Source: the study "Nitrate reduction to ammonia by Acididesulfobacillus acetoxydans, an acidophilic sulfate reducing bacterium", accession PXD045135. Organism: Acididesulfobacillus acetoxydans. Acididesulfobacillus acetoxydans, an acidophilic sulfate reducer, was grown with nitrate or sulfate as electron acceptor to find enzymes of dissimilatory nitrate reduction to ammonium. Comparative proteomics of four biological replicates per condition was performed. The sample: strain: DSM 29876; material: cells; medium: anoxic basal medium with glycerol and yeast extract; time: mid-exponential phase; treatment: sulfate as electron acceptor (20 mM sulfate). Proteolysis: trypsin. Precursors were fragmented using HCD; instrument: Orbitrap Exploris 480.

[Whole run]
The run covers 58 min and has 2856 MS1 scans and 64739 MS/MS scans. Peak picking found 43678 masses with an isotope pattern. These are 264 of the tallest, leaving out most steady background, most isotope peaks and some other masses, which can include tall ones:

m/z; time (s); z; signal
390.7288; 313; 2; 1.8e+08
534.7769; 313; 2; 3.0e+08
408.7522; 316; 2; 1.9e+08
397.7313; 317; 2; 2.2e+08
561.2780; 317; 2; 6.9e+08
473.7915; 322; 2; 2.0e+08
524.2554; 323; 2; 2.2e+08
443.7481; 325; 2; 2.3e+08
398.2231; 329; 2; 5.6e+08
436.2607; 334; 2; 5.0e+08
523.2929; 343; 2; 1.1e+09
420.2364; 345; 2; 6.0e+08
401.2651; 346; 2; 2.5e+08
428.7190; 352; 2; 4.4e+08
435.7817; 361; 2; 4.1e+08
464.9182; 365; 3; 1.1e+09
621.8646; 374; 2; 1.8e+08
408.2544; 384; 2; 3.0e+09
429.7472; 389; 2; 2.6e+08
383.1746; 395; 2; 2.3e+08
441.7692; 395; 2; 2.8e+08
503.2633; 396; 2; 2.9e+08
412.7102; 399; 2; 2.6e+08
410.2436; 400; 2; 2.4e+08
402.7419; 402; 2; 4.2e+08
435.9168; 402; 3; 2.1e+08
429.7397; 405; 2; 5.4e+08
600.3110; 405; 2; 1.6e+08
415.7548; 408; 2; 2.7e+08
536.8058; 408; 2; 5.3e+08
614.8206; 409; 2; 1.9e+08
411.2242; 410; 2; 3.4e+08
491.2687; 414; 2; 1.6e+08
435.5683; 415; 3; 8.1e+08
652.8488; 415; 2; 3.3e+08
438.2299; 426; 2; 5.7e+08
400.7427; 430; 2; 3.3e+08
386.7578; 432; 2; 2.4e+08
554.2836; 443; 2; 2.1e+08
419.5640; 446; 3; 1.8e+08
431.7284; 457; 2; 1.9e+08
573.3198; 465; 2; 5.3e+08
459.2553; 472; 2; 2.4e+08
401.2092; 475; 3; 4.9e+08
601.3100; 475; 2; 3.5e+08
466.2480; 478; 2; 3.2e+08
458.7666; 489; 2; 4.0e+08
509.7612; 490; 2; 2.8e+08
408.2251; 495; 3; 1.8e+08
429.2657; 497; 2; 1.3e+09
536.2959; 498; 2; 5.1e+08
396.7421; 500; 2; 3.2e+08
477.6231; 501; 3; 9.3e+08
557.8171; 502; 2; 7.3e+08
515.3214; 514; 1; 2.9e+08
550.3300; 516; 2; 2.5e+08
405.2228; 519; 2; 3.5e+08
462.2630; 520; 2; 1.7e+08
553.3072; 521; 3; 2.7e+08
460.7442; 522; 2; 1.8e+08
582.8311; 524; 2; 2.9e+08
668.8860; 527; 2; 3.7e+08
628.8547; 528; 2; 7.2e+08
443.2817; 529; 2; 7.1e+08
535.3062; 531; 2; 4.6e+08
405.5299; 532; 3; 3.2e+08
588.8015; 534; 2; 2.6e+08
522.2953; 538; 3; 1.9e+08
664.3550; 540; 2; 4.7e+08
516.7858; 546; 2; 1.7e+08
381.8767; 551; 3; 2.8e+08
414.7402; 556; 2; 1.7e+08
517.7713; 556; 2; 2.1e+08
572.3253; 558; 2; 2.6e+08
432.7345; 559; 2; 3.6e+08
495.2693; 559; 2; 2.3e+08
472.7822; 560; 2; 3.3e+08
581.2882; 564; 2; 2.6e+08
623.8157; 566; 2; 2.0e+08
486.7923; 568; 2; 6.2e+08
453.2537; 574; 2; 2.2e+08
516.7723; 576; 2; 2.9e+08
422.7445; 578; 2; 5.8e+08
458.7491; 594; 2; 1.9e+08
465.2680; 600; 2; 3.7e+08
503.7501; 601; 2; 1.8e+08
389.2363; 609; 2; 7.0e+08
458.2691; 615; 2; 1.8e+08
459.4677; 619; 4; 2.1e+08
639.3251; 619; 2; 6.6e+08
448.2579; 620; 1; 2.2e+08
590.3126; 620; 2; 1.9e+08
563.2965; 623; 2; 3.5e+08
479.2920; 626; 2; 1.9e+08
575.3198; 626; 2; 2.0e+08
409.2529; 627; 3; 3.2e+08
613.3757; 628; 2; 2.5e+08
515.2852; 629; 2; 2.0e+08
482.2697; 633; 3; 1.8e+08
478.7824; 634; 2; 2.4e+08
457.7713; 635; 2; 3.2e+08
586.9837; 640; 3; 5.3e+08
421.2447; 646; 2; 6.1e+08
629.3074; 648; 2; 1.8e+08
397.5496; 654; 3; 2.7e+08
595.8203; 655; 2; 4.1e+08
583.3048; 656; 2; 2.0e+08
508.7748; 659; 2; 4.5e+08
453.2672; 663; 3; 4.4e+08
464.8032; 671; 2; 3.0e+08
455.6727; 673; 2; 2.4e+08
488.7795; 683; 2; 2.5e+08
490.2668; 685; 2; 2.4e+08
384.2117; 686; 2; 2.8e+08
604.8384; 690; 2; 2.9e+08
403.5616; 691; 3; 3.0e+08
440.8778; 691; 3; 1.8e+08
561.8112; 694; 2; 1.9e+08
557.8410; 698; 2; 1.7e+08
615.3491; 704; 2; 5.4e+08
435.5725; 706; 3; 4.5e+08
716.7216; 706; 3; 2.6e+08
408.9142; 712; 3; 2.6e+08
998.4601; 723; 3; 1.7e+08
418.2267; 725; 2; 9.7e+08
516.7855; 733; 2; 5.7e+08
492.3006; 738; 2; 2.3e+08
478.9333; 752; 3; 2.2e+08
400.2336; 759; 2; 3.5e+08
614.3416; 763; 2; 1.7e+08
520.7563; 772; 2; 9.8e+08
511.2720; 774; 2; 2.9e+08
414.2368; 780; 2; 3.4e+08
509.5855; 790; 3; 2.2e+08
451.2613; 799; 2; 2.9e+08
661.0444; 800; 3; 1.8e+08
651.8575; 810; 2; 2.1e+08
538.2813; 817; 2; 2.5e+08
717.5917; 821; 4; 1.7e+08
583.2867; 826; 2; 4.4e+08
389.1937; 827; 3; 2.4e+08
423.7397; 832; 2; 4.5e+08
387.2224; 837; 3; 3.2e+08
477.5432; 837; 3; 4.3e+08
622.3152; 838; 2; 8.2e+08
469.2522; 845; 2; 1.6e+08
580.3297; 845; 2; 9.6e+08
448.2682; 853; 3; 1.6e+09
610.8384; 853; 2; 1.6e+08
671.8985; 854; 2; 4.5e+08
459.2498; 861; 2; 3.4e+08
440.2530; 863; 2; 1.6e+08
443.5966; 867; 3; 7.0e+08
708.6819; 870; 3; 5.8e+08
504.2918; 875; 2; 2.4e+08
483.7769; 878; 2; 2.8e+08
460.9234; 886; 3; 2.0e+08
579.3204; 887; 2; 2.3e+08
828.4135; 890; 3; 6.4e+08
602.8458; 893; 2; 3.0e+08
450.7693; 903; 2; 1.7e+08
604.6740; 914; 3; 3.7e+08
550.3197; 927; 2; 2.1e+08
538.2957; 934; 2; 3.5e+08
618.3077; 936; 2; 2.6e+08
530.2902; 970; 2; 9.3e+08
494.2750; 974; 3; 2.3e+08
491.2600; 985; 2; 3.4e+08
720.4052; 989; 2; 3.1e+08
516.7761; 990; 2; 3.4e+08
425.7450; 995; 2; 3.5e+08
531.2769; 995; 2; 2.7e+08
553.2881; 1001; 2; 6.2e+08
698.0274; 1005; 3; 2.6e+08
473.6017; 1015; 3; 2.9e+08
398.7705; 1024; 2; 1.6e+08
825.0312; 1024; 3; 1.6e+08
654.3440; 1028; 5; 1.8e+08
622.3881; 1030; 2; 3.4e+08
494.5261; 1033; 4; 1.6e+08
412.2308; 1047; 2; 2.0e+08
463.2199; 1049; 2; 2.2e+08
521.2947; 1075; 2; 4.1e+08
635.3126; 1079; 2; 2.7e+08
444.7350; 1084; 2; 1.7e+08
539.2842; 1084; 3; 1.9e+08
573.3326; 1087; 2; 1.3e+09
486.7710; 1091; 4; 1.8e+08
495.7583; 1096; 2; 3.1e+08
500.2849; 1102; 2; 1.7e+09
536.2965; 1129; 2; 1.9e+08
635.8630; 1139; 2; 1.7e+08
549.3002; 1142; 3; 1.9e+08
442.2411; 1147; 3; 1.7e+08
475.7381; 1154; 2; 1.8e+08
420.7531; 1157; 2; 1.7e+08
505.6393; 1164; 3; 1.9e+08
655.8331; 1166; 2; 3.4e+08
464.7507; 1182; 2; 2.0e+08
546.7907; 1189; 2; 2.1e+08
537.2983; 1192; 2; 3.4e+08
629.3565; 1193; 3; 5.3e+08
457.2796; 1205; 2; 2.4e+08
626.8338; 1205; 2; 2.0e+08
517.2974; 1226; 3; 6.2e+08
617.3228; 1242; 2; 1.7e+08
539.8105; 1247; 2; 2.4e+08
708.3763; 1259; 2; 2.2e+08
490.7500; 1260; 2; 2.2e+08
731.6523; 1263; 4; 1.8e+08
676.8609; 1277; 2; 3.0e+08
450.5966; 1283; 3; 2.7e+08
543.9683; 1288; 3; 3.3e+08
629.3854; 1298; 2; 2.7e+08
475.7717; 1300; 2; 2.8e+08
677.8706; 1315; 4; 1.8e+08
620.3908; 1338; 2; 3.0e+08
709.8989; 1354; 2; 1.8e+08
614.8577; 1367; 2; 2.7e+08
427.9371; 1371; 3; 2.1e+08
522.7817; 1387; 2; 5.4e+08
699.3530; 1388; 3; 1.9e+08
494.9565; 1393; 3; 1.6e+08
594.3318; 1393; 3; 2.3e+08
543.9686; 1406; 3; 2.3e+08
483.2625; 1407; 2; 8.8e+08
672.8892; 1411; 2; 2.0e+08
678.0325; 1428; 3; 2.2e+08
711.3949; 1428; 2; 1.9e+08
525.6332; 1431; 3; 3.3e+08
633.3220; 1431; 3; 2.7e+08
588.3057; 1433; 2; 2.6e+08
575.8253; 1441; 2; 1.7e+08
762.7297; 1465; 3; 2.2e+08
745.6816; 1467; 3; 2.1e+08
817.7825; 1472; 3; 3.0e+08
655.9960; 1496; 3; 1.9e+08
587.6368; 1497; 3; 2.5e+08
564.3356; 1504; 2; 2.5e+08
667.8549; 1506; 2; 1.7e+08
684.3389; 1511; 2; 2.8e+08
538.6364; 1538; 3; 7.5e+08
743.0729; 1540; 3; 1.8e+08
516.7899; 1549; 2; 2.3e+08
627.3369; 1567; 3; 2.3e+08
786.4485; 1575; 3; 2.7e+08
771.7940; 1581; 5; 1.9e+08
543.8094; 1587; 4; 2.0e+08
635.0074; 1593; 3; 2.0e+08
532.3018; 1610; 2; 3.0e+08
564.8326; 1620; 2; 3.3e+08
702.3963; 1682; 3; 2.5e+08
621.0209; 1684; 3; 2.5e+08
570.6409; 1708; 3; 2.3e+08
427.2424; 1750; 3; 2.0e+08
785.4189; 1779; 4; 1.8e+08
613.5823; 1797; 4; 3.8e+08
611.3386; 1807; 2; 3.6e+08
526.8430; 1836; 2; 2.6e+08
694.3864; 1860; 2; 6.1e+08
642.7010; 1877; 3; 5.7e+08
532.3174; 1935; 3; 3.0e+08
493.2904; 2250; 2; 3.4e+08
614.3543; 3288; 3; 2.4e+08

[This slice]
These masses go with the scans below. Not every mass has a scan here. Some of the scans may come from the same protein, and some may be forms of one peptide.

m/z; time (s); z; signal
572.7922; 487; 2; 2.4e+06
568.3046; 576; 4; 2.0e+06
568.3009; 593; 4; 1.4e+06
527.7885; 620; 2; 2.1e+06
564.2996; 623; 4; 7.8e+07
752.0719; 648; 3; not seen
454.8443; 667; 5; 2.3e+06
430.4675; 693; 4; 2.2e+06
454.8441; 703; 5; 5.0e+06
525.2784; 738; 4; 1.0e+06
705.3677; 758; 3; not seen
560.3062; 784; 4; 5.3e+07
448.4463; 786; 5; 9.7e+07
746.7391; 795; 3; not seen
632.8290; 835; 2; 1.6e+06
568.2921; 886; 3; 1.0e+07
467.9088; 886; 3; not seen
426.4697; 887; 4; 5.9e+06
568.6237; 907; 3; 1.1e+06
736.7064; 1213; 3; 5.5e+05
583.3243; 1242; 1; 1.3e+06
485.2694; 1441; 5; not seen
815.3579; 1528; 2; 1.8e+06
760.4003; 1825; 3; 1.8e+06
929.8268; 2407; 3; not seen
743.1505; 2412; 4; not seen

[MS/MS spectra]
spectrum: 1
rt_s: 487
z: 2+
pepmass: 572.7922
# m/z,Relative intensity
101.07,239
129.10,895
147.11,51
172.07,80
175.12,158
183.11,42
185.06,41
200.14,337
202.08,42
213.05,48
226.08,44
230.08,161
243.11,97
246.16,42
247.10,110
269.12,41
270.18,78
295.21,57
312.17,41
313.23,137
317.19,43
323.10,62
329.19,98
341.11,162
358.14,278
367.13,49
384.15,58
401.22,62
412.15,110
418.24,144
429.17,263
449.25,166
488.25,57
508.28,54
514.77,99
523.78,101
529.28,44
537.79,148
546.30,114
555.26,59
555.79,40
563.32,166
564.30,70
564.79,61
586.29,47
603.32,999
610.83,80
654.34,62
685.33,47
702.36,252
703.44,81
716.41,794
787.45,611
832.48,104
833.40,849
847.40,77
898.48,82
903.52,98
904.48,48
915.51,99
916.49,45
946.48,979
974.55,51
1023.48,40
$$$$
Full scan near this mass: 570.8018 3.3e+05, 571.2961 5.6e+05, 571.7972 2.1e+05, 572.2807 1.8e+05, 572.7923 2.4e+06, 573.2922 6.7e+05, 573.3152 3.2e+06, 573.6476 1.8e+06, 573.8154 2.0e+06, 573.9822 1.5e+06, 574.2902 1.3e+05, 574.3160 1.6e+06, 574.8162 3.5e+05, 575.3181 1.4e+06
Peak assignments: 175.12 = y1 +R; 246.16 = y2 +A; 317.19 = y3 +A; 418.24 = y4 +T; 546.30 = y5 +Q; 603.32 = y6 +G; 716.41 = y7 +L; 787.45 = y8 +A; 915.51 = y9 +Q; 230.08 = b2 +DN; 358.14 = b3 +Q; 429.17 = b4 +A; 401.22 = y4-NH3; 529.28 = y5-NH3; 898.48 = y9-NH3; 449.25 = y9-H2O++; 213.05 = b2-NH3; 341.11 = b3-NH3; 412.15 = b4-NH3; 202.08 = a2; 101.07 = imm(Q)
Peptide: DNQALGQTAAR
Probability correct: 99%
Protein: Glucosamine-6-phosphate deaminase (nagB, A0A8S0W452)
Probably mixed in: GNAAELESVKK [z=2] - 147.11 = y1; 172.07 = b2; 243.11 = b3; 703.44 = y6; 832.48 = y7; 903.52 = y8; 974.55 = y9

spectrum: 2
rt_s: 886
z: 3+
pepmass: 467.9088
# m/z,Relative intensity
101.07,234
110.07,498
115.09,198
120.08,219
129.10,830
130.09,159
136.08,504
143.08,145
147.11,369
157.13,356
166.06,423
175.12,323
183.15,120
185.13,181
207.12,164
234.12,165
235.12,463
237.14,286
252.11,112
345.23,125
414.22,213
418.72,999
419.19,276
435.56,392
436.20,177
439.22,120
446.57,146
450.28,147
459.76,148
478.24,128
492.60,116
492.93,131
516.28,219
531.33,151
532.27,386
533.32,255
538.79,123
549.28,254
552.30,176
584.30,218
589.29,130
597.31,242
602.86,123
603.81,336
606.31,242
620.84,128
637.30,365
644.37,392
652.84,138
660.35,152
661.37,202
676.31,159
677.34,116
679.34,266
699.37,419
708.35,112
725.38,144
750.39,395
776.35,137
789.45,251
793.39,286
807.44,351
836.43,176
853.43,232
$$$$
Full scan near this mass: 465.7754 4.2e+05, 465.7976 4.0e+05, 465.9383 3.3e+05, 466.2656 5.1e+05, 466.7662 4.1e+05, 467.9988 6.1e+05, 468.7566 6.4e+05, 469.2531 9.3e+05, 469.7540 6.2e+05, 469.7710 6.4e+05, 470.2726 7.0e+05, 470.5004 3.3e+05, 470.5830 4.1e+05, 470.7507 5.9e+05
Peak assignments: 147.11 = y1 +K; 450.28 = y3 +FR; 597.31 = y4 +M[Oxidation]; 725.38 = y5 +Q; 853.43 = y7 +GA; 584.30 = y10++ +NSL; 652.84 = y11++ +H; 435.56 = y11+++; 235.12 = b2 +PH; 436.20 = b4 +NS; 549.28 = b5 +L; 606.31 = b6 +G; 677.34 = b7 +A; 129.10 = y1-H2O; 130.09 = y1-NH3; 533.32 = y4-CH4SO; 708.35 = y5-NH3; 789.45 = y7-CH4SO; 552.30 = y10-CH4SO++; 620.84 = y11-CH4SO++; 589.29 = b6-NH3; 207.12 = a2; 446.57 = parent-CH4SO+++; 101.07 = imm(Q); 110.07 = imm(H); 120.08 = imm(F)
Peptide: PHNSLGAQM[Oxidation]FRK
Probability correct: 99%
Protein: Large ribosomal subunit protein uL13 (rplM, A0A8S0XVB5)

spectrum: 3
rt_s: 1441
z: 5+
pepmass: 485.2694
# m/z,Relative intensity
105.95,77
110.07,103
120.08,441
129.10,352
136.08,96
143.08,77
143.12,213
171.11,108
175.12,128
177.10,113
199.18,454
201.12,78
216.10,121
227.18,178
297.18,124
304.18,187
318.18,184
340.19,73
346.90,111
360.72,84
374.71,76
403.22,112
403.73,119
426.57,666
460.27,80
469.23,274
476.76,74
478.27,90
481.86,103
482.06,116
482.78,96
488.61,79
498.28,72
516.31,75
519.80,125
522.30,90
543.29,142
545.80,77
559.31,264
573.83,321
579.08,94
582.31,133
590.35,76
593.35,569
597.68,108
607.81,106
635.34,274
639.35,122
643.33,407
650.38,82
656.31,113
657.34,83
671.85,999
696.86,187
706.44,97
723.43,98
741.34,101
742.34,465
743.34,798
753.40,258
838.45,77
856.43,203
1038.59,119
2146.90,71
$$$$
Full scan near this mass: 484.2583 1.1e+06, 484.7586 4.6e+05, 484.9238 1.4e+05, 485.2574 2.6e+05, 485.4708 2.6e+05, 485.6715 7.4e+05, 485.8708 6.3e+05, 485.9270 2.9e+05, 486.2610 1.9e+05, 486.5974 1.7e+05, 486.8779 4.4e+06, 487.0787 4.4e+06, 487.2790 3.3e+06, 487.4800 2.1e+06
Peak assignments: no assignments
Peptide: no confident match

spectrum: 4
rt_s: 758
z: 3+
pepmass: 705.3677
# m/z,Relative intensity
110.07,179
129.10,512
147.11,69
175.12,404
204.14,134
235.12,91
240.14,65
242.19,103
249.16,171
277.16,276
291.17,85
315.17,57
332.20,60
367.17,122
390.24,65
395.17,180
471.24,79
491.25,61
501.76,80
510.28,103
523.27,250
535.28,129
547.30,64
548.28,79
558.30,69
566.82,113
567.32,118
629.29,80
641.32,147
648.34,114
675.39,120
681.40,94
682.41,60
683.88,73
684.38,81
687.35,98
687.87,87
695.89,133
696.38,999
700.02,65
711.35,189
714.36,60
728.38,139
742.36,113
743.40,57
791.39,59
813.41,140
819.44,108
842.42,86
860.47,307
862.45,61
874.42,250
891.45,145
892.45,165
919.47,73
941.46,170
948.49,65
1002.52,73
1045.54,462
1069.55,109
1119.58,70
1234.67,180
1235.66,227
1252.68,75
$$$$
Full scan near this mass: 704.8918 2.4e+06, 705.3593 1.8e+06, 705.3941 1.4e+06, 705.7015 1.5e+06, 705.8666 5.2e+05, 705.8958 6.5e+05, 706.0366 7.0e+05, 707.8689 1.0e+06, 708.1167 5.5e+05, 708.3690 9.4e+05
Peak assignments: 147.11 = y1 +K; 204.14 = y2 +G; 332.20 = y3 +Q; 819.44 = y7; 948.49 = y8 +E; 1045.54 = y9 +P; 523.27 = y9++; 743.40 = y13++; 860.47 = y15++ +PH; 395.17 = b4; 629.29 = b6 +PH; 742.36 = b7 +L; 813.41 = b8 +A; 941.46 = b9 +Q; 471.24 = b9++; 1069.55 = b10 +K; 535.28 = b10++; 648.34 = b12++ +PE; 842.42 = b15++ +VW[Dioxidation]A; 129.10 = y1-H2O; 315.17 = y3-NH3; 367.17 = a4; 547.30 = internal PHLAQ; 110.07 = imm(H)
Peptide: GAEHPHLAQKPEVW[Dioxidation]AVQGK
Probability correct: 85%
Alternative assignments: another sequence or form (prob. 15%)
Protein: Large ribosomal subunit protein uL13 (rplM, A0A8S0XVB5)

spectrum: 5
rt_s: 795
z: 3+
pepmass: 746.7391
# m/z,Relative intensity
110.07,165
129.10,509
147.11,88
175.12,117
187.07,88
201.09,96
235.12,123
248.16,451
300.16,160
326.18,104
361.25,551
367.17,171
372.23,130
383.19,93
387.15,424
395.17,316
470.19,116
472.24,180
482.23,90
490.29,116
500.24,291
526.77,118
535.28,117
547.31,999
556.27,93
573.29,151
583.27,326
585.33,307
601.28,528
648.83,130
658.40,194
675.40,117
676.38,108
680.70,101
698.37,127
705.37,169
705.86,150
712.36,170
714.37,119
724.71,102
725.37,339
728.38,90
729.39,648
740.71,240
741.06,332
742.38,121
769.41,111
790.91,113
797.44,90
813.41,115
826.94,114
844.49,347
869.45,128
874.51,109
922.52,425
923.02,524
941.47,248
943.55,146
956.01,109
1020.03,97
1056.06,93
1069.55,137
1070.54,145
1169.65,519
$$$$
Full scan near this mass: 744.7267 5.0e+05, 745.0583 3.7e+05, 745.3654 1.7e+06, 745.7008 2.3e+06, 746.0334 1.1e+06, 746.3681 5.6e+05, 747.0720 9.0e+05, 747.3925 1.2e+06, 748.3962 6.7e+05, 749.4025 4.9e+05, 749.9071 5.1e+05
Against scan 4, the neutral mass is about 124.11 Da heavier. The peaks in common include scan 4's b4, b8, b9, b10 and b10++. Moved by the same mass, divided by the ion's charge: that scan's y7 to 943.55 (y8 here), y9 to 1169.65 (y10 here), y9++ to 585.33 (y10++ here), y15++ to 922.52 (y16++ here).
Peak assignments: 175.12 = y1 +R; 844.49 = y7; 943.55 = y8 +V; 1169.65 = y10 +PE; 585.33 = y10++; 922.52 = y16++; 395.17 = b4; 813.41 = b8; 941.47 = b9 +Q; 1069.55 = b10 +K; 535.28 = b10++; 790.91 = b14++; 526.77 = b10-NH3++; 367.17 = a4; 741.06 = parent-NH3+++; 675.40 = internal PHLAQK; 110.07 = imm(H); 923.02 = y16++ iso1
Peptide: GAEHPHLAQKPEVWAVQGKR
Probability correct: 90%
Protein: Large ribosomal subunit protein uL13 (rplM, A0A8S0XVB5)

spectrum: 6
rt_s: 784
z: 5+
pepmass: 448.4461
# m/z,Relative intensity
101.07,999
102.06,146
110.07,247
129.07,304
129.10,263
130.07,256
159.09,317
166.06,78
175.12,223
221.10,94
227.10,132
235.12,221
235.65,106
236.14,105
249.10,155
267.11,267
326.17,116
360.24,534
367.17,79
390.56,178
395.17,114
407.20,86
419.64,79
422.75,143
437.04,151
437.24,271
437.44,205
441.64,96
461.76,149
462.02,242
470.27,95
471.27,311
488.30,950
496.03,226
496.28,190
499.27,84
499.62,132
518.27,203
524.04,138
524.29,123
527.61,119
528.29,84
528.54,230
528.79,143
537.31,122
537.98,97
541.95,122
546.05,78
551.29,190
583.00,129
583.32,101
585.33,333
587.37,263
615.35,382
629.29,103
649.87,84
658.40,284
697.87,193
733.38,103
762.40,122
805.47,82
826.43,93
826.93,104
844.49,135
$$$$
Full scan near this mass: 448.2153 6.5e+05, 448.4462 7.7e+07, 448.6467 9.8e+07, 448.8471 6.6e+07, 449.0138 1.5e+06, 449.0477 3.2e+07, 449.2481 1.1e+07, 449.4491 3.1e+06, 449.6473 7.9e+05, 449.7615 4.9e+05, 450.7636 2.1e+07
The same neutral mass as scan 5, at another charge and at about the same time. Recurring here: that scan's b4, y1, y7 and y10++.
Peak assignments: 175.12 = y1 +R; 360.24 = y3 +GK; 488.30 = y4 +Q; 587.37 = y5 +V; 658.40 = y6 +A; 844.49 = y7 +W; 422.75 = y7++; 585.33 = y10++ +PEV; 390.56 = y10+++; 499.62 = y13+++ +AQK; 805.47 = y14++ +L; 537.31 = y14+++; 583.00 = y15+++ +H; 615.35 = y16+++ +P; 437.04 = y19^5 +AEH; 129.07 = b2 +GA; 395.17 = b4 +EH; 629.29 = b6 +PH; 407.20 = b8++ +LA; 697.87 = b13++; 527.61 = b14+++ +W; 826.43 = b15++ +A; 551.29 = b15+++; 471.27 = y4-NH3; 236.14 = y4-NH3++; 528.29 = y9-NH3++; 101.07 = a2; 367.17 = a4; 227.10 = internal PE; 235.12 = internal HP; 249.10 = internal EH-H2O; 267.11 = internal EH; 326.17 = internal PEV; 102.06 = imm(E); 110.07 = imm(H); 159.09 = imm(W); 437.24 = y19^5 iso1; 437.44 = y19^5 iso2; 826.93 = b15++ iso1
Peptide: GAEHPHLAQKPEVWAVQGKR
Probability correct: 99%
Protein: Large ribosomal subunit protein uL13 (rplM, A0A8S0XVB5)

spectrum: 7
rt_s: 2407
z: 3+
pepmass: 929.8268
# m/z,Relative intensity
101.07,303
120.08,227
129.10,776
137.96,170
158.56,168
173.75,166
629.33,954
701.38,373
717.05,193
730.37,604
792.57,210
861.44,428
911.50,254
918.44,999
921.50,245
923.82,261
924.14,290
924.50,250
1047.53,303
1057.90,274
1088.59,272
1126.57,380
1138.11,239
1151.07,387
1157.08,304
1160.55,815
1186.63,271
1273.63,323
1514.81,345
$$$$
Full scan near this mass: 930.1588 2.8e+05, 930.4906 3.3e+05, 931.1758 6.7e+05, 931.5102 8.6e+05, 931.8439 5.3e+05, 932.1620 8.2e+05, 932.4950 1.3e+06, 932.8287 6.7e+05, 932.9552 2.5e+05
Peak assignments: 629.33 = y6; 730.37 = y7 +T; 918.44 = y9 +GM; 1160.55 = y11 +NQ; 1273.63 = y12 +I; 861.44 = b7; 1088.59 = b10 +IGG; 701.38 = b13++ +LEA; 1514.81 = b14 +L; 129.10 = y1-H2O; 923.82 = parent-H2O+++; 924.14 = parent-NH3+++; 101.07 = imm(Q); 120.08 = imm(F)
Peptide: FKLTDQQIGGLEALINQGMTPQDAAK
Probability correct: 90%
Protein: Substrate binding domain of ABC-type glycine betaine transport system (DEACI_1259, A0A8S0XB02)

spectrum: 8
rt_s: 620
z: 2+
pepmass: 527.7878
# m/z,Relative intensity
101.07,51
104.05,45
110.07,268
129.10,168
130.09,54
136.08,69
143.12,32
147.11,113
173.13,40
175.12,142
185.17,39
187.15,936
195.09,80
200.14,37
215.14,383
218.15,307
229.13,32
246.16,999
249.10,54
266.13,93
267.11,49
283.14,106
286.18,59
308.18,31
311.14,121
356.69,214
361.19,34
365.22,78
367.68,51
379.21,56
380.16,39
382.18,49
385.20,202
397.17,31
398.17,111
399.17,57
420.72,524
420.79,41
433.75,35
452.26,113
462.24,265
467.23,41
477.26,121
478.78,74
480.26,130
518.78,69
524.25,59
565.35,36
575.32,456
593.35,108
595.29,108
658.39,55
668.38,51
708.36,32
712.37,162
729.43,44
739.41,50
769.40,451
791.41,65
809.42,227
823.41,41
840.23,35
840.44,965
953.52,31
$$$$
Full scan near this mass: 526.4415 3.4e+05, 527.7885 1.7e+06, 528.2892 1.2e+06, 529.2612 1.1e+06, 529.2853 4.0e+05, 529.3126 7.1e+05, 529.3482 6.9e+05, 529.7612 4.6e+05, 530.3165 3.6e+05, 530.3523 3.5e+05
Peak assignments: 175.12 = y1 +R; 246.16 = y2 +A; 361.19 = y3 +D; 462.24 = y4 +T; 575.32 = y5 +L; 712.37 = y6 +H; 356.69 = y6++; 769.40 = y7 +G; 385.20 = y7++; 840.44 = y8 +A; 420.72 = y8++; 953.52 = y9 +L; 477.26 = y9++; 215.14 = b2 +TL; 286.18 = b3 +A; 480.26 = b5 +GH; 593.35 = b6 +L; 809.42 = b8 +TD; 229.13 = y2-NH3; 823.41 = y8-NH3; 791.41 = b8-H2O; 187.15 = a2; 452.26 = a5; 565.35 = a6; 518.78 = parent-H2O++; 195.09 = internal GH; 266.13 = internal AGH; 308.18 = internal GHL; 379.21 = internal LAGH; 467.23 = internal HLTD; 110.07 = imm(H)
Peptide: TLAGHLTDAR
Probability correct: 99%
Protein: Formamidopyrimidine-DNA glycosylase (mutM, A0A8S0VXS2)

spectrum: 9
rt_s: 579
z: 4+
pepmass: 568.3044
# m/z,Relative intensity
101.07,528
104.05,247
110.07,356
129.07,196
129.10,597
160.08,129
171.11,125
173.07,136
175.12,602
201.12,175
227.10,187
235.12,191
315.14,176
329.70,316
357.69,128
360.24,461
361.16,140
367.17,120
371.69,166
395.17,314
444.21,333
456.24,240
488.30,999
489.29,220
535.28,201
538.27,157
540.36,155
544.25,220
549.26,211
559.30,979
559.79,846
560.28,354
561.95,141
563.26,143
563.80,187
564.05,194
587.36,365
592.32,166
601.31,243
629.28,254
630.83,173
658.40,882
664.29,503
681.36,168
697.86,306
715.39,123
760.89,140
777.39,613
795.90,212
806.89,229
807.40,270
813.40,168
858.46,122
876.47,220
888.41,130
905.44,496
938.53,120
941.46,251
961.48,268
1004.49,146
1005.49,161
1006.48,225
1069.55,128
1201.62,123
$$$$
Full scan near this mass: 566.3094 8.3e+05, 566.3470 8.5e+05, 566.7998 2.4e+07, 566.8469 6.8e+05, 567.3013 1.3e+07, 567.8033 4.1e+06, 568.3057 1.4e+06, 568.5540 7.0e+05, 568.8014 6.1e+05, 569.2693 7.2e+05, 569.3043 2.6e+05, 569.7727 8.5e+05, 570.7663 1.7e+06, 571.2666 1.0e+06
Compared with scan 5, this peptide measures about 31.99 Da heavier. Recurring here: that scan's b4, b8, b9, b10, b10++ and y1. Moved by the same mass, divided by the ion's charge: that scan's b14++ to 806.89, y7 to 876.47, y10 to 1201.62, y16++ to 938.53.
Peak assignments: 175.12 = y1 +R; 360.24 = y3 +GK; 488.30 = y4 +Q; 587.36 = y5 +V; 658.40 = y6 +A; 329.70 = y6++; 876.47 = y7 +W[Dioxidation]; 1201.62 = y10 +PEV; 601.31 = y10++; 938.53 = y16++; 129.07 = b2 +GA; 395.17 = b4 +EH; 629.28 = b6 +PH; 315.14 = b6++; 371.69 = b7++ +L; 813.40 = b8 +A; 941.46 = b9 +Q; 1069.55 = b10 +K; 535.28 = b10++; 697.86 = b13++ +PEV; 806.89 = b14++ +W[Dioxidation]; 538.27 = b14+++; 561.95 = b15+++ +A; 592.32 = y10-H2O++; 101.07 = a2; 367.17 = a4; 563.80 = parent-H2O++++; 564.05 = parent-NH3++++; 171.11 = internal AV; 227.10 = internal PE; 235.12 = internal HP; 110.07 = imm(H); 807.40 = b14++ iso1
Peptide: GAEHPHLAQKPEVW[Dioxidation]AVQGKR
Probability correct: 90%
Protein: Large ribosomal subunit protein uL13 (rplM, A0A8S0XVB5)

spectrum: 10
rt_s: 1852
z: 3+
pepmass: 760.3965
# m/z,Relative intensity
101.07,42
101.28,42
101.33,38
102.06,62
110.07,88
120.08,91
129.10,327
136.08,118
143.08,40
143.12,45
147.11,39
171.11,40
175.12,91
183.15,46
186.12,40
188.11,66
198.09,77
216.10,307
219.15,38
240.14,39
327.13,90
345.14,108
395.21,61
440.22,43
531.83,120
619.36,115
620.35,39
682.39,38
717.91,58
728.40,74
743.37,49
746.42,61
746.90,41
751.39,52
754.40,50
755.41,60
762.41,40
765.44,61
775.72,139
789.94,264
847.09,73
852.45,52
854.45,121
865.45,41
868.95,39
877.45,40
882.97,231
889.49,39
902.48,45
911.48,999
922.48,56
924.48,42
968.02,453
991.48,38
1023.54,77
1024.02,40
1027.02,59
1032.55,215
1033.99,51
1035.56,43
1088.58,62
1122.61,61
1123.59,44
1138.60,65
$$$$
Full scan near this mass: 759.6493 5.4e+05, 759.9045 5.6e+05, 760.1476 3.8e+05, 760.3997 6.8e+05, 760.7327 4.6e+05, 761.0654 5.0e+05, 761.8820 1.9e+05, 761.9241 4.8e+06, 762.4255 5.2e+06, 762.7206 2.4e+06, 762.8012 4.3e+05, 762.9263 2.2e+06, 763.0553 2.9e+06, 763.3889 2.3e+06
Peak assignments: 175.12 = y1 +R; 531.83 = y9++; 717.91 = y13++; 789.94 = y15++ +GS; 854.45 = y16++ +E; 882.97 = y17++ +G; 911.48 = y18++ +G; 968.02 = y19++ +L; 1032.55 = y20++ +E; 216.10 = b2 +NT; 345.14 = b3 +E; 902.48 = y18-H2O++; 1023.54 = y20-H2O++; 1024.02 = y20-NH3++; 198.09 = b2-H2O; 327.13 = b3-H2O; 440.22 = b4-H2O; 188.11 = a2; 754.40 = parent-H2O+++; 143.12 = internal LG-CO; 171.11 = internal LG; 102.06 = imm(E); 136.08 = imm(Y)
Peptide: NTELGGEGSTGVDYLRTLAVAR
Probability correct: 90%
Protein: Cyclic dehypoxanthine futalosine synthase (mqnC, A0A8S0VXA0)

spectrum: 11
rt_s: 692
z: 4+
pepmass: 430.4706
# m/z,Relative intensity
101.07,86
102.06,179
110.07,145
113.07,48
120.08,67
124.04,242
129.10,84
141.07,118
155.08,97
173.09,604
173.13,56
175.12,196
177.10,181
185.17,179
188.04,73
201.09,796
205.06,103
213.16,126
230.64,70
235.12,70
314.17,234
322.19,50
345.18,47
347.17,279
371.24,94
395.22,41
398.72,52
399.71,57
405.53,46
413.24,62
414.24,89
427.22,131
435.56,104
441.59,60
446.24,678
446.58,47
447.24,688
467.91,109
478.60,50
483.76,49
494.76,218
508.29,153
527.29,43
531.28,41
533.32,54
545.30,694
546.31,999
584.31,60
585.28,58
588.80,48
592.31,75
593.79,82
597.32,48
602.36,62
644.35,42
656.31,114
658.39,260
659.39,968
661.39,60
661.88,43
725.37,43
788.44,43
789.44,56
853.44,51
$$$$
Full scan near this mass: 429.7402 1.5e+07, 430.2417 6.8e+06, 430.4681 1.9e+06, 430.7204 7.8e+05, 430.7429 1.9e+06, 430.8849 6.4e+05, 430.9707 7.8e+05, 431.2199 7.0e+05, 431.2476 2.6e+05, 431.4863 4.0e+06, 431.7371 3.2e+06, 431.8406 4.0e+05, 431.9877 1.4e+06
Compared with scan 2, the neutral mass is about 317.15 Da heavier. The peaks in common include scan 2's y4, y5, y7, y10++ and y11+++.
Peak assignments: 597.32 = y4; 725.37 = y5 +Q; 398.72 = y6++ +A; 853.44 = y7 +G; 427.22 = y7++; 483.76 = y8++ +L; 527.29 = y9++ +S; 584.31 = y10++ +N; 435.56 = y11+++ +H; 467.91 = y12+++ +P; 205.06 = b2 +GM[Oxidation]; 129.10 = y1-H2O; 533.32 = y4-CH4SO; 789.44 = y7-CH4SO; 395.22 = y7-CH4SO++; 141.07 = b2-CH4SO; 101.07 = imm(Q); 110.07 = imm(H); 120.08 = imm(F)
Peptide: GM[Oxidation]LPHNSLGAQM[Oxidation]FRK
Probability correct: 90%
Protein: Large ribosomal subunit protein uL13 (rplM, A0A8S0XVB5)
Probably mixed in: AEIVVGDR [z=2] - 175.12 = y1; 201.09 = b2; 314.17 = b3; 347.17 = y3; 413.24 = b4; 446.24 = y4; 545.30 = y5; 658.39 = y6

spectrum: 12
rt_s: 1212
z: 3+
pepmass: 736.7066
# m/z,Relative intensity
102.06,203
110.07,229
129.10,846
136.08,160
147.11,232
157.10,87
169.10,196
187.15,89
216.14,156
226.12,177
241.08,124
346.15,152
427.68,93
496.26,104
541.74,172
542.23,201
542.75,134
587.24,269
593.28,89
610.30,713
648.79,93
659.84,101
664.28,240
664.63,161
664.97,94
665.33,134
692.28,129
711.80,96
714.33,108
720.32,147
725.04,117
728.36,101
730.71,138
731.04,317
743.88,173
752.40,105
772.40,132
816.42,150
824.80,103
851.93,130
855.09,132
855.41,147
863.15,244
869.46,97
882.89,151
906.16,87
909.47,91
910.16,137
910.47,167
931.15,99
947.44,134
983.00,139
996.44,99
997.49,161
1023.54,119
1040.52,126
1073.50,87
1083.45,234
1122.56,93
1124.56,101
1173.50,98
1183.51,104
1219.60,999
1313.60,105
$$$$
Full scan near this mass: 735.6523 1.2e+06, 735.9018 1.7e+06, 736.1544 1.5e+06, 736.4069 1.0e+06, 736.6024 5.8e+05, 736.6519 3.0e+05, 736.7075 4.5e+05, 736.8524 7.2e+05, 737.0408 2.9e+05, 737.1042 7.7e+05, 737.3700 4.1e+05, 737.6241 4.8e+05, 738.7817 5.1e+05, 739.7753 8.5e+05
Peak assignments: 147.11 = y1 +K; 910.47 = y8; 1023.54 = y9 +L; 816.42 = y15++; 909.47 = y17++ +GE; 983.00 = y18++ +F; 1040.52 = y19++ +D; 947.44 = b9; 542.75 = b10++ +H; 593.28 = b11++ +T; 129.10 = y1-H2O; 772.40 = y14-NH3++; 226.12 = b2-H2O; 855.41 = b16-NH3++; 216.14 = a2; 730.71 = parent-H2O+++; 731.04 = parent-NH3+++; 102.06 = imm(E); 110.07 = imm(H)
Peptide: KDFGEAEGLHTLANKDFSTK
Probability correct: 90%
Protein: Substrate binding domain of ABC-type glycine betaine transport system (DEACI_1259, A0A8S0XB02)

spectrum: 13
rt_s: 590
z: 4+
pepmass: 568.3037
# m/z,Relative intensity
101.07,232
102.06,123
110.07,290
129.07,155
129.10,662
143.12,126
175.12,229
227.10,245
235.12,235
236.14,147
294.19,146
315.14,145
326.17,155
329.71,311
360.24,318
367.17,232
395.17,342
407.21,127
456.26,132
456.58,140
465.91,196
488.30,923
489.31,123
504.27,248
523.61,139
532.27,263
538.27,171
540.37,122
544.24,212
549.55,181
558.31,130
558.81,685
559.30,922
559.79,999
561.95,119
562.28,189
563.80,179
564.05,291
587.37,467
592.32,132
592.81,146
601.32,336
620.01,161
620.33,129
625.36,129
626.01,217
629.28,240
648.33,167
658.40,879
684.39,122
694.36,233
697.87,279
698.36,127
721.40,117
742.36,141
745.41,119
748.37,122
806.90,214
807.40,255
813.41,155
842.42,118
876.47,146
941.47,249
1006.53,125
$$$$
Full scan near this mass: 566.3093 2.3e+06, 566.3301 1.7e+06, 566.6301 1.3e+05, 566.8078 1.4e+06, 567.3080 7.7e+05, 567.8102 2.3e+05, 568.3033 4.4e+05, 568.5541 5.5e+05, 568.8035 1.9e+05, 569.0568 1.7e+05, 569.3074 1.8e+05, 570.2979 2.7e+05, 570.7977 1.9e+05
Same precursor as scan 9 and at about the same time. Shared peaks include that scan's y1, y3, y4, y5, y6, y6++, y7 and y10++.
Peak assignments: 175.12 = y1 +R; 360.24 = y3 +GK; 488.30 = y4 +Q; 587.37 = y5 +V; 294.19 = y5++; 658.40 = y6 +A; 329.71 = y6++; 876.47 = y7 +W[Dioxidation]; 601.32 = y10++ +PEV; 626.01 = y16+++; 129.07 = b2 +GA; 395.17 = b4 +EH; 629.28 = b6 +PH; 315.14 = b6++; 742.36 = b7 +L; 813.41 = b8 +A; 407.21 = b8++; 941.47 = b9 +Q; 648.33 = b12++ +KPE; 697.87 = b13++ +V; 806.90 = b14++ +W[Dioxidation]; 538.27 = b14+++; 842.42 = b15++ +A; 561.95 = b15+++; 236.14 = y4-NH3++; 592.32 = y10-H2O++; 592.81 = y10-NH3++; 101.07 = a2; 367.17 = a4; 563.80 = parent-H2O++++; 564.05 = parent-NH3++++; 227.10 = internal PE; 235.12 = internal HP; 326.17 = internal PEV; 544.24 = internal PEVW[Dioxidation]; 102.06 = imm(E); 110.07 = imm(H); 562.28 = b15+++ iso1; 807.40 = b14++ iso1
Peptide: GAEHPHLAQKPEVW[Dioxidation]AVQGKR
Probability correct: 90%
Protein: Large ribosomal subunit protein uL13 (rplM, A0A8S0XVB5)

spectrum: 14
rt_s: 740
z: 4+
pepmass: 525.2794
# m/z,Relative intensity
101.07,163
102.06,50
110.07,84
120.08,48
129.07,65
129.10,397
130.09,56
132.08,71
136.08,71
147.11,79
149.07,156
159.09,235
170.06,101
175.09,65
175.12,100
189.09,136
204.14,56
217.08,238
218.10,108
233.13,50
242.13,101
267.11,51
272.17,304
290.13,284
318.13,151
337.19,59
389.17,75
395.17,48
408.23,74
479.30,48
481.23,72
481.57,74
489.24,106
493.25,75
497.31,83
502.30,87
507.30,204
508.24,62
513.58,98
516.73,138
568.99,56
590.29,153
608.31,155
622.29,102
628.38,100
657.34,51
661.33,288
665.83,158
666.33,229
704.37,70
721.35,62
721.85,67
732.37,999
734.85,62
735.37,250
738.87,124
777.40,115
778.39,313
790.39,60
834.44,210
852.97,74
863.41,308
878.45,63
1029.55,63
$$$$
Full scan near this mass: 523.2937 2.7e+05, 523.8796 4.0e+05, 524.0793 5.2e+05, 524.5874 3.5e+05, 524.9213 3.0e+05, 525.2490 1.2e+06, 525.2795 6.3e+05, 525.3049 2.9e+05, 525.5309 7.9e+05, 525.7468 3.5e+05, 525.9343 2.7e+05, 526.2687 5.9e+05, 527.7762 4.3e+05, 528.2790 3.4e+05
Peak assignments: 147.11 = y1 +K; 204.14 = y2 +G; 502.30 = y5 +AVQ; 704.37 = y6 +W[Oxidation]; 1029.55 = y9 +PEV; 657.34 = y17+++; 129.07 = b2 +GA; 395.17 = b4 +EH; 129.10 = y1-H2O; 130.09 = y1-NH3; 790.39 = b14-NH3++; 101.07 = a2; 102.06 = imm(E); 110.07 = imm(H); 159.09 = imm(W)
Peptide: GAEHPHLAQKPEVW[Oxidation]AVQGK
Probability correct: 40%
Alternative assignments: another sequence or form (prob. 60%)
Protein: Large ribosomal subunit protein uL13 (rplM, A0A8S0XVB5), if the peptide is right

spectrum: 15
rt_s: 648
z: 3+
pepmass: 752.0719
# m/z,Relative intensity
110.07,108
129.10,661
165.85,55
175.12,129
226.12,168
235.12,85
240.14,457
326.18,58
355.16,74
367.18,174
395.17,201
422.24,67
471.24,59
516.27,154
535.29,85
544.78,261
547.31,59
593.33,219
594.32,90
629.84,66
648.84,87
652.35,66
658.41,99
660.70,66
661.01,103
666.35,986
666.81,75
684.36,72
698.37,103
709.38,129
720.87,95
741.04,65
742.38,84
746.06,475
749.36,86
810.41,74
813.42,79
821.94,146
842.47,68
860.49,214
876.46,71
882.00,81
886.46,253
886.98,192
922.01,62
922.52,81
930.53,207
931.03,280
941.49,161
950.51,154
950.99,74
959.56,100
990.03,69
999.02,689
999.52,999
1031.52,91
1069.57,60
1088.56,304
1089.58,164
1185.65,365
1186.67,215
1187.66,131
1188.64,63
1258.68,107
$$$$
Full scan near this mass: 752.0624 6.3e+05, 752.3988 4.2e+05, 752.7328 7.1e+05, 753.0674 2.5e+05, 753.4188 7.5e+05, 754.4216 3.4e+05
Peak assignments: 175.12 = y1 +R; 658.41 = y6; 860.49 = y7 +W[Oxidation]; 959.56 = y8 +V; 1185.65 = y10 +PE; 593.33 = y10++; 882.00 = y15++; 930.53 = y16++ +P; 395.17 = b4; 742.38 = b7 +PHL; 471.24 = b9++ +AQ; 1069.57 = b10 +K; 535.29 = b10++; 922.01 = y16-NH3++; 367.18 = a4; 326.18 = internal PEV; 547.31 = internal PHLAQ; 110.07 = imm(H); 922.52 = y16-NH3++ iso1; 931.03 = y16++ iso1
Peptide: GAEHPHLAQKPEVW[Oxidation]AVQGKR
Probability correct: 40%
Alternative assignments: another sequence or form (prob. 60%)
Protein: Large ribosomal subunit protein uL13 (rplM, A0A8S0XVB5), if the peptide is right

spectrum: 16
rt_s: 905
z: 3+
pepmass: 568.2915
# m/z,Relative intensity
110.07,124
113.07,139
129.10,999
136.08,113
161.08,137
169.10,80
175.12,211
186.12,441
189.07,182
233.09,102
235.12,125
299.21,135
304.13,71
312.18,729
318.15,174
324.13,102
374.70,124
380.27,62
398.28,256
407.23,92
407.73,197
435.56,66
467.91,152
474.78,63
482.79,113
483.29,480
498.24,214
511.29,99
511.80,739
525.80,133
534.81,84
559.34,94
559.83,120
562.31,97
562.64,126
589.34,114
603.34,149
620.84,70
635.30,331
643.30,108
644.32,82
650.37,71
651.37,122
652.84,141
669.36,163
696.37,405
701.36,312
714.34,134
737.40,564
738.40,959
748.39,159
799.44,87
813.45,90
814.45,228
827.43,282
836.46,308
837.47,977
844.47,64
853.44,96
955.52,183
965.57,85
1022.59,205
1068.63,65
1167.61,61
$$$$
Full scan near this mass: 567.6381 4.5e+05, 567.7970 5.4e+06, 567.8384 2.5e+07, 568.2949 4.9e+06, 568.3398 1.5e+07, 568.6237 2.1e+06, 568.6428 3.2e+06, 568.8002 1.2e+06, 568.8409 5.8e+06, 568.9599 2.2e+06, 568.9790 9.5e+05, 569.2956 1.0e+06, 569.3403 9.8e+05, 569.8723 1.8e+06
Against scan 11, this peptide measures about 16.00 Da lighter. Shared peaks include that scan's y7 and y12+++. Moved by the same mass: that scan's b2 to 189.07.
Peak assignments: 853.44 = y7; 1167.61 = y10 +NSL; 652.84 = y11++ +H; 701.36 = y12++ +P; 467.91 = y12+++; 189.07 = b2 +GM; 129.10 = y1-H2O; 620.84 = y11-CH4SO++; 644.32 = y11-NH3++; 669.36 = y12-CH4SO++; 161.08 = a2; 110.07 = imm(H)
Peptide: GMLPHNSLGAQM[Oxidation]FRK
Probability correct: 90%
Protein: Large ribosomal subunit protein uL13 (rplM, A0A8S0XVB5)
Probably mixed in: IGKVSNTFLR [z=2] - 175.12 = y1; 299.21 = b3; 398.28 = b4; 737.40 = y6; 836.46 = y7

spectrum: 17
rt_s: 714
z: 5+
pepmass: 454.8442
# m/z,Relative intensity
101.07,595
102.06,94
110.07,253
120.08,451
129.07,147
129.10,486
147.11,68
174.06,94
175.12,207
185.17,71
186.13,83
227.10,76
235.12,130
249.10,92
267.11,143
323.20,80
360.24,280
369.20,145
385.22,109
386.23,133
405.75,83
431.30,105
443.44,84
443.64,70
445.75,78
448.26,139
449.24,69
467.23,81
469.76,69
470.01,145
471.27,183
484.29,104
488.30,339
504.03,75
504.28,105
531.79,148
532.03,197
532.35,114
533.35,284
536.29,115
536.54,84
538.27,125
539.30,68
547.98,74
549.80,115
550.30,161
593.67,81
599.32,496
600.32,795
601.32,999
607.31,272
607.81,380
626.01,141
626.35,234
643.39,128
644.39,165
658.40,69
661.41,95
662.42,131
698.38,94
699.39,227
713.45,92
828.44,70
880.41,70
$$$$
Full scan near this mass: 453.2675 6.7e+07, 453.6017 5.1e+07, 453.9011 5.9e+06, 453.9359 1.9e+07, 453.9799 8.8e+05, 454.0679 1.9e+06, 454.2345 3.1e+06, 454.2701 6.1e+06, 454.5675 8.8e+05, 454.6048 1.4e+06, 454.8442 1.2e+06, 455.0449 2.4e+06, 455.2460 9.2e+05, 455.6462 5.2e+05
Peak assignments: 175.12 = y1 +R; 360.24 = y3 +GK; 488.30 = y4 +Q; 658.40 = y6 +AV; 601.32 = y10++; 547.98 = y14+++; 593.67 = y15+++ +H; 626.01 = y16+++ +P; 443.44 = y19^5 +AEH; 129.07 = b2 +GA; 538.27 = b14+++; 471.27 = y4-NH3; 101.07 = a2; 102.06 = imm(E); 110.07 = imm(H); 443.64 = y19^5 iso1
Peptide: GAEHPHLAQKPEVW[Dioxidation]AVQGKR
Probability correct: 35%
Alternative assignments: another sequence or form (prob. 65%)
Protein: Large ribosomal subunit protein uL13 (rplM, A0A8S0XVB5), if the peptide is right

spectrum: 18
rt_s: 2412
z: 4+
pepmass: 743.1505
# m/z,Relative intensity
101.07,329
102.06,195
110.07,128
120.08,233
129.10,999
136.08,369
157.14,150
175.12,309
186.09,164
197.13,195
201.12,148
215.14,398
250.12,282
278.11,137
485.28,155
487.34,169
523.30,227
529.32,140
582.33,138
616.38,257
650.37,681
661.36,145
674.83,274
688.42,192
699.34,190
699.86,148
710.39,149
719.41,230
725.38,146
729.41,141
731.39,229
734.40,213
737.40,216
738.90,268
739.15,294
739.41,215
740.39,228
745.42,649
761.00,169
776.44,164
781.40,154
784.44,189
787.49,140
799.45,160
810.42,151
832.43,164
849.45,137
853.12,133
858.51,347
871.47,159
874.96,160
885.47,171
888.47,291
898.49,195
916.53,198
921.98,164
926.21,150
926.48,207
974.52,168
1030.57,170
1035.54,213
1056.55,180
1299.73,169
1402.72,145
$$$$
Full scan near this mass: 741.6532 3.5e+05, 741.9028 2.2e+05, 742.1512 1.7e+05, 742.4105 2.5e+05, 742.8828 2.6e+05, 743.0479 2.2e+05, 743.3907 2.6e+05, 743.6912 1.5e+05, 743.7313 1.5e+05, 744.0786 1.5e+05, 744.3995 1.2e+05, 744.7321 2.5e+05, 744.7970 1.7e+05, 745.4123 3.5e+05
Peak assignments: no assignments
Peptide: unassigned

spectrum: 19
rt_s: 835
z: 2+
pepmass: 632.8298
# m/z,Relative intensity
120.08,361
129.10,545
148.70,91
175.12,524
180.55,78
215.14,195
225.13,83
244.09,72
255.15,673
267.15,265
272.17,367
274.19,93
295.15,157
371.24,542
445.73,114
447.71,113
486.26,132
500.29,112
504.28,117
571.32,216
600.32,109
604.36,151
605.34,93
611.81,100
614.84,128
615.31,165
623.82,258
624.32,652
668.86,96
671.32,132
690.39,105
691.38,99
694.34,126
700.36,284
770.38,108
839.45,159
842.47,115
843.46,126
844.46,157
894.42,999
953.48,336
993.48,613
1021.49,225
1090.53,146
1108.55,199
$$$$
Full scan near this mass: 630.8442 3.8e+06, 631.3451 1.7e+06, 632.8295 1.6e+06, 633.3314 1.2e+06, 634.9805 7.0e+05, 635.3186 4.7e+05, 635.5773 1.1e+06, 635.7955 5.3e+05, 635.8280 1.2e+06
Peak assignments: 175.12 = y1 +R; 272.17 = y2 +P; 371.24 = y3 +V; 500.29 = y4 +E; 571.32 = y5 +A; 700.36 = y6 +E; 295.15 = b2 +FF; 694.34 = b5 +NRE; 894.42 = b7 +AE; 447.71 = b7++; 993.48 = b8 +V; 1090.53 = b9 +P; 255.15 = y2-NH3; 839.45 = y7-NH3; 953.48 = y8-NH3; 267.15 = a2; 623.82 = parent-H2O++; 624.32 = parent-NH3++; 120.08 = imm(F)
Peptide: FFNREAEVPR
Probability correct: 99%
Protein: Glucosamine-6-phosphate deaminase (nagB, A0A8S0W452)

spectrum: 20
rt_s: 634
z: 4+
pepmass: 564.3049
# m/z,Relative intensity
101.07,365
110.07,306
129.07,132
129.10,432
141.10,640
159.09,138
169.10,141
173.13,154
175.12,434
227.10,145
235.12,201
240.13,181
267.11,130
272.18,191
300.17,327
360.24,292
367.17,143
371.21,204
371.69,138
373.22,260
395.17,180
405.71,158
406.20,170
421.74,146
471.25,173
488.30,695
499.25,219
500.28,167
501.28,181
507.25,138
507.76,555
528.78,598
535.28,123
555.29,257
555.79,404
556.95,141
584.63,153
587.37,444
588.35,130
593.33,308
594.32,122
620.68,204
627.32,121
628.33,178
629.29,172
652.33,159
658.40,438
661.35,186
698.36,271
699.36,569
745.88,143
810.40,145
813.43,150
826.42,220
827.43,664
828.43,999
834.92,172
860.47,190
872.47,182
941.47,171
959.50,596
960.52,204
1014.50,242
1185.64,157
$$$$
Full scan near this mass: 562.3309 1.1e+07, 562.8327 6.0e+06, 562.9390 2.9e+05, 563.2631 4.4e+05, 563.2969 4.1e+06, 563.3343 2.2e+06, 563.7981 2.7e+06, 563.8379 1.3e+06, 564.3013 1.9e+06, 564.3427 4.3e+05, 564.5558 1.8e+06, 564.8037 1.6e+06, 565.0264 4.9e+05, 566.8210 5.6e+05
Relative to scan 5, the neutral mass is about 16.00 Da heavier. Recurring here: that scan's b4, b9, b10++ and y1. Shifted by that mass, divided by the ion's charge: that scan's y7 to 860.47, y10 to 1185.64, y10++ to 593.33.
Peak assignments: 175.12 = y1 +R; 360.24 = y3 +GK; 488.30 = y4 +Q; 587.37 = y5 +V; 658.40 = y6 +A; 860.47 = y7 +W[Oxidation]; 1185.64 = y10 +PEV; 593.33 = y10++; 620.68 = y16+++; 129.07 = b2 +GA; 395.17 = b4 +EH; 629.29 = b6 +PH; 371.69 = b7++ +L; 941.47 = b9 +AQ; 535.28 = b10++ +K; 101.07 = a2; 367.17 = a4; 110.07 = imm(H); 159.09 = imm(W)
Peptide: GAEHPHLAQKPEVW[Oxidation]AVQGKR
Probability correct: 90%
Protein: Large ribosomal subunit protein uL13 (rplM, A0A8S0XVB5)

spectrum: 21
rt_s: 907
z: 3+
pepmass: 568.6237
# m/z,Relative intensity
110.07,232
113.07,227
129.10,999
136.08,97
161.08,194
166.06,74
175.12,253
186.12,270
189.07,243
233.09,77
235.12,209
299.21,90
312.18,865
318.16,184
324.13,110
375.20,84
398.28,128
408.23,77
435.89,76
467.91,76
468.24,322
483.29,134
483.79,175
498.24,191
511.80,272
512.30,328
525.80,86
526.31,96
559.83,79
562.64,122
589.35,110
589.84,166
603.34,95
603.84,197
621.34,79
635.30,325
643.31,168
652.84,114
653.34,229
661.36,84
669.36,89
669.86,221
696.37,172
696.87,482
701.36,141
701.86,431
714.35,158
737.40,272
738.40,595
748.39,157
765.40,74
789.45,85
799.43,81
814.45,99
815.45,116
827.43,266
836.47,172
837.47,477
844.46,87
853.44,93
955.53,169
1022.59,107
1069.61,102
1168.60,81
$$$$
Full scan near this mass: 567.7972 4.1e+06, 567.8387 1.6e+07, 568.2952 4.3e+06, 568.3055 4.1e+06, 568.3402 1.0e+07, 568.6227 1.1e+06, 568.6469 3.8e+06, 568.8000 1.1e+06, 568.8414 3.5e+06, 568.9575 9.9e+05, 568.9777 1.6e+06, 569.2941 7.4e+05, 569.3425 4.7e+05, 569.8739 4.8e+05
Against scan 16, this peptide measures about 1.00 Da heavier. Shared peaks include scan 16's b2 and y7. Shifted by that mass, divided by the ion's charge: that scan's y10 to 1168.60, y11++ to 653.34, y12++ to 701.86, y12+++ to 468.24.
Peak assignments: 853.44 = y7; 1168.60 = y10 +N[Deamidated]SL; 653.34 = y11++ +H; 701.86 = y12++ +P; 468.24 = y12+++; 189.07 = b2 +GM; 129.10 = y1-H2O; 789.45 = y7-CH4SO; 621.34 = y11-CH4SO++; 669.86 = y12-CH4SO++; 161.08 = a2; 110.07 = imm(H)
Peptide: GMLPHN[Deamidated]SLGAQM[Oxidation]FRK
Probability correct: 55%
Alternative assignments: another sequence or form (prob. 45%)
Protein: Large ribosomal subunit protein uL13 (rplM, A0A8S0XVB5), if the peptide is right

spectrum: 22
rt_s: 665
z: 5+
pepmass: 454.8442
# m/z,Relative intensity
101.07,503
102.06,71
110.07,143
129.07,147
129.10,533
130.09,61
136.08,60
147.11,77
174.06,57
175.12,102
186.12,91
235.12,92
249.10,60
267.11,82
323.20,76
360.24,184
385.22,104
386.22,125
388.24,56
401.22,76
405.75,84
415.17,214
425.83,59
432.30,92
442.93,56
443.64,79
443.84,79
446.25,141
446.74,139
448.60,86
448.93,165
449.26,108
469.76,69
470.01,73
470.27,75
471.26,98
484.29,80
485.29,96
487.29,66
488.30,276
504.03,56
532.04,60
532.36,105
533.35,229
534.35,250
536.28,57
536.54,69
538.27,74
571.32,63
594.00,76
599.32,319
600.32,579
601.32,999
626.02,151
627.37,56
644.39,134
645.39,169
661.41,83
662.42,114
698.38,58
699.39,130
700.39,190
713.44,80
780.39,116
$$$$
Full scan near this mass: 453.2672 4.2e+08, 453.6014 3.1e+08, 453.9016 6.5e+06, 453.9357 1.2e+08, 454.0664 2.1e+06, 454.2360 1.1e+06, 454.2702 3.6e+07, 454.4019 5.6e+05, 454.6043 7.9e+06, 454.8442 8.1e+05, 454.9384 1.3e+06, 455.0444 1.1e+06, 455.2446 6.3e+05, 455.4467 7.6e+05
Peak assignments: 175.12 = y1 +R; 360.24 = y3 +GK; 488.30 = y4 +Q; 601.32 = y10++; 401.22 = y10+++; 626.02 = y16+++; 129.07 = b2 +GA; 538.27 = b14+++; 101.07 = a2; 102.06 = imm(E); 110.07 = imm(H)
Peptide: GAEHPHLAQKPEVW[Dioxidation]AVQGKR
Probability correct: 35%
Alternative assignments: another sequence or form (prob. 65%)
Protein: Large ribosomal subunit protein uL13 (rplM, A0A8S0XVB5), if the peptide is right

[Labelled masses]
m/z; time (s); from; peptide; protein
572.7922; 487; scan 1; DNQALGQTAAR; nagB
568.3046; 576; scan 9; GAEHPHLAQKPEVW[Dioxidation]AVQGKR; rplM
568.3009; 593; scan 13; GAEHPHLAQKPEVW[Dioxidation]AVQGKR; rplM
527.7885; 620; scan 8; TLAGHLTDAR; mutM
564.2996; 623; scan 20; GAEHPHLAQKPEVW[Oxidation]AVQGKR; rplM
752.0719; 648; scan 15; GAEHPHLAQKPEVW[Oxidation]AVQGKR (only a guess); rplM, if the peptide is right
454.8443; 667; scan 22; GAEHPHLAQKPEVW[Dioxidation]AVQGKR (only a guess); rplM, if the peptide is right
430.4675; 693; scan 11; GM[Oxidation]LPHNSLGAQM[Oxidation]FRK; rplM
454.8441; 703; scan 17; GAEHPHLAQKPEVW[Dioxidation]AVQGKR (only a guess); rplM, if the peptide is right
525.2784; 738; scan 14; GAEHPHLAQKPEVW[Oxidation]AVQGK (only a guess); rplM, if the peptide is right
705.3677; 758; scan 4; GAEHPHLAQKPEVW[Dioxidation]AVQGK; rplM
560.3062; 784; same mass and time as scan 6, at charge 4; GAEHPHLAQKPEVWAVQGKR; rplM
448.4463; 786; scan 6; GAEHPHLAQKPEVWAVQGKR; rplM
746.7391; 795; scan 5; GAEHPHLAQKPEVWAVQGKR; rplM
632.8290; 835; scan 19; FFNREAEVPR; nagB
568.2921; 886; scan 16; GMLPHNSLGAQM[Oxidation]FRK; rplM
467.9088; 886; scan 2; PHNSLGAQM[Oxidation]FRK; rplM
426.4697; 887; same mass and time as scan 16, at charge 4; GMLPHNSLGAQM[Oxidation]FRK; rplM
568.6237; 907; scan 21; GMLPHN[Deamidated]SLGAQM[Oxidation]FRK (uncertain); rplM, if the peptide is right
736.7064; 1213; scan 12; KDFGEAEGLHTLANKDFSTK; Substrate binding domain of ABC-type glycine betaine transport system (A0A8S0XB02)
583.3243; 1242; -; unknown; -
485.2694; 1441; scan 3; unknown; -
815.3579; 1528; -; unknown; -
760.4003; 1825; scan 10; NTELGGEGSTGVDYLRTLAVAR; mqnC
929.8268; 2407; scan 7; FKLTDQQIGGLEALINQGMTPQDAAK; Substrate binding domain of ABC-type glycine betaine transport system (A0A8S0XB02)
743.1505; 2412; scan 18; unknown; -

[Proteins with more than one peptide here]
- Scans 1 and 19: 2 peptides of Glucosamine-6-phosphate deaminase (nagB, A0A8S0W452). These scans cover residues 8-18 and 168-177 of its 237 residues.
- Scans 2, 4, 5, 6, 9, 11, 13, 16 and 20: 4 peptides of Large ribosomal subunit protein uL13 (rplM, A0A8S0XVB5). These scans cover residues 107-121 and 127-146 of its 150 residues. Scans 14, 15, 17, 21 and 22 may belong here too.
- Scans 7 and 12: 2 peptides of Substrate binding domain of ABC-type glycine betaine transport system (DEACI_1259, A0A8S0XB02). These scans cover residues 235-254 and 265-290 of its 306 residues.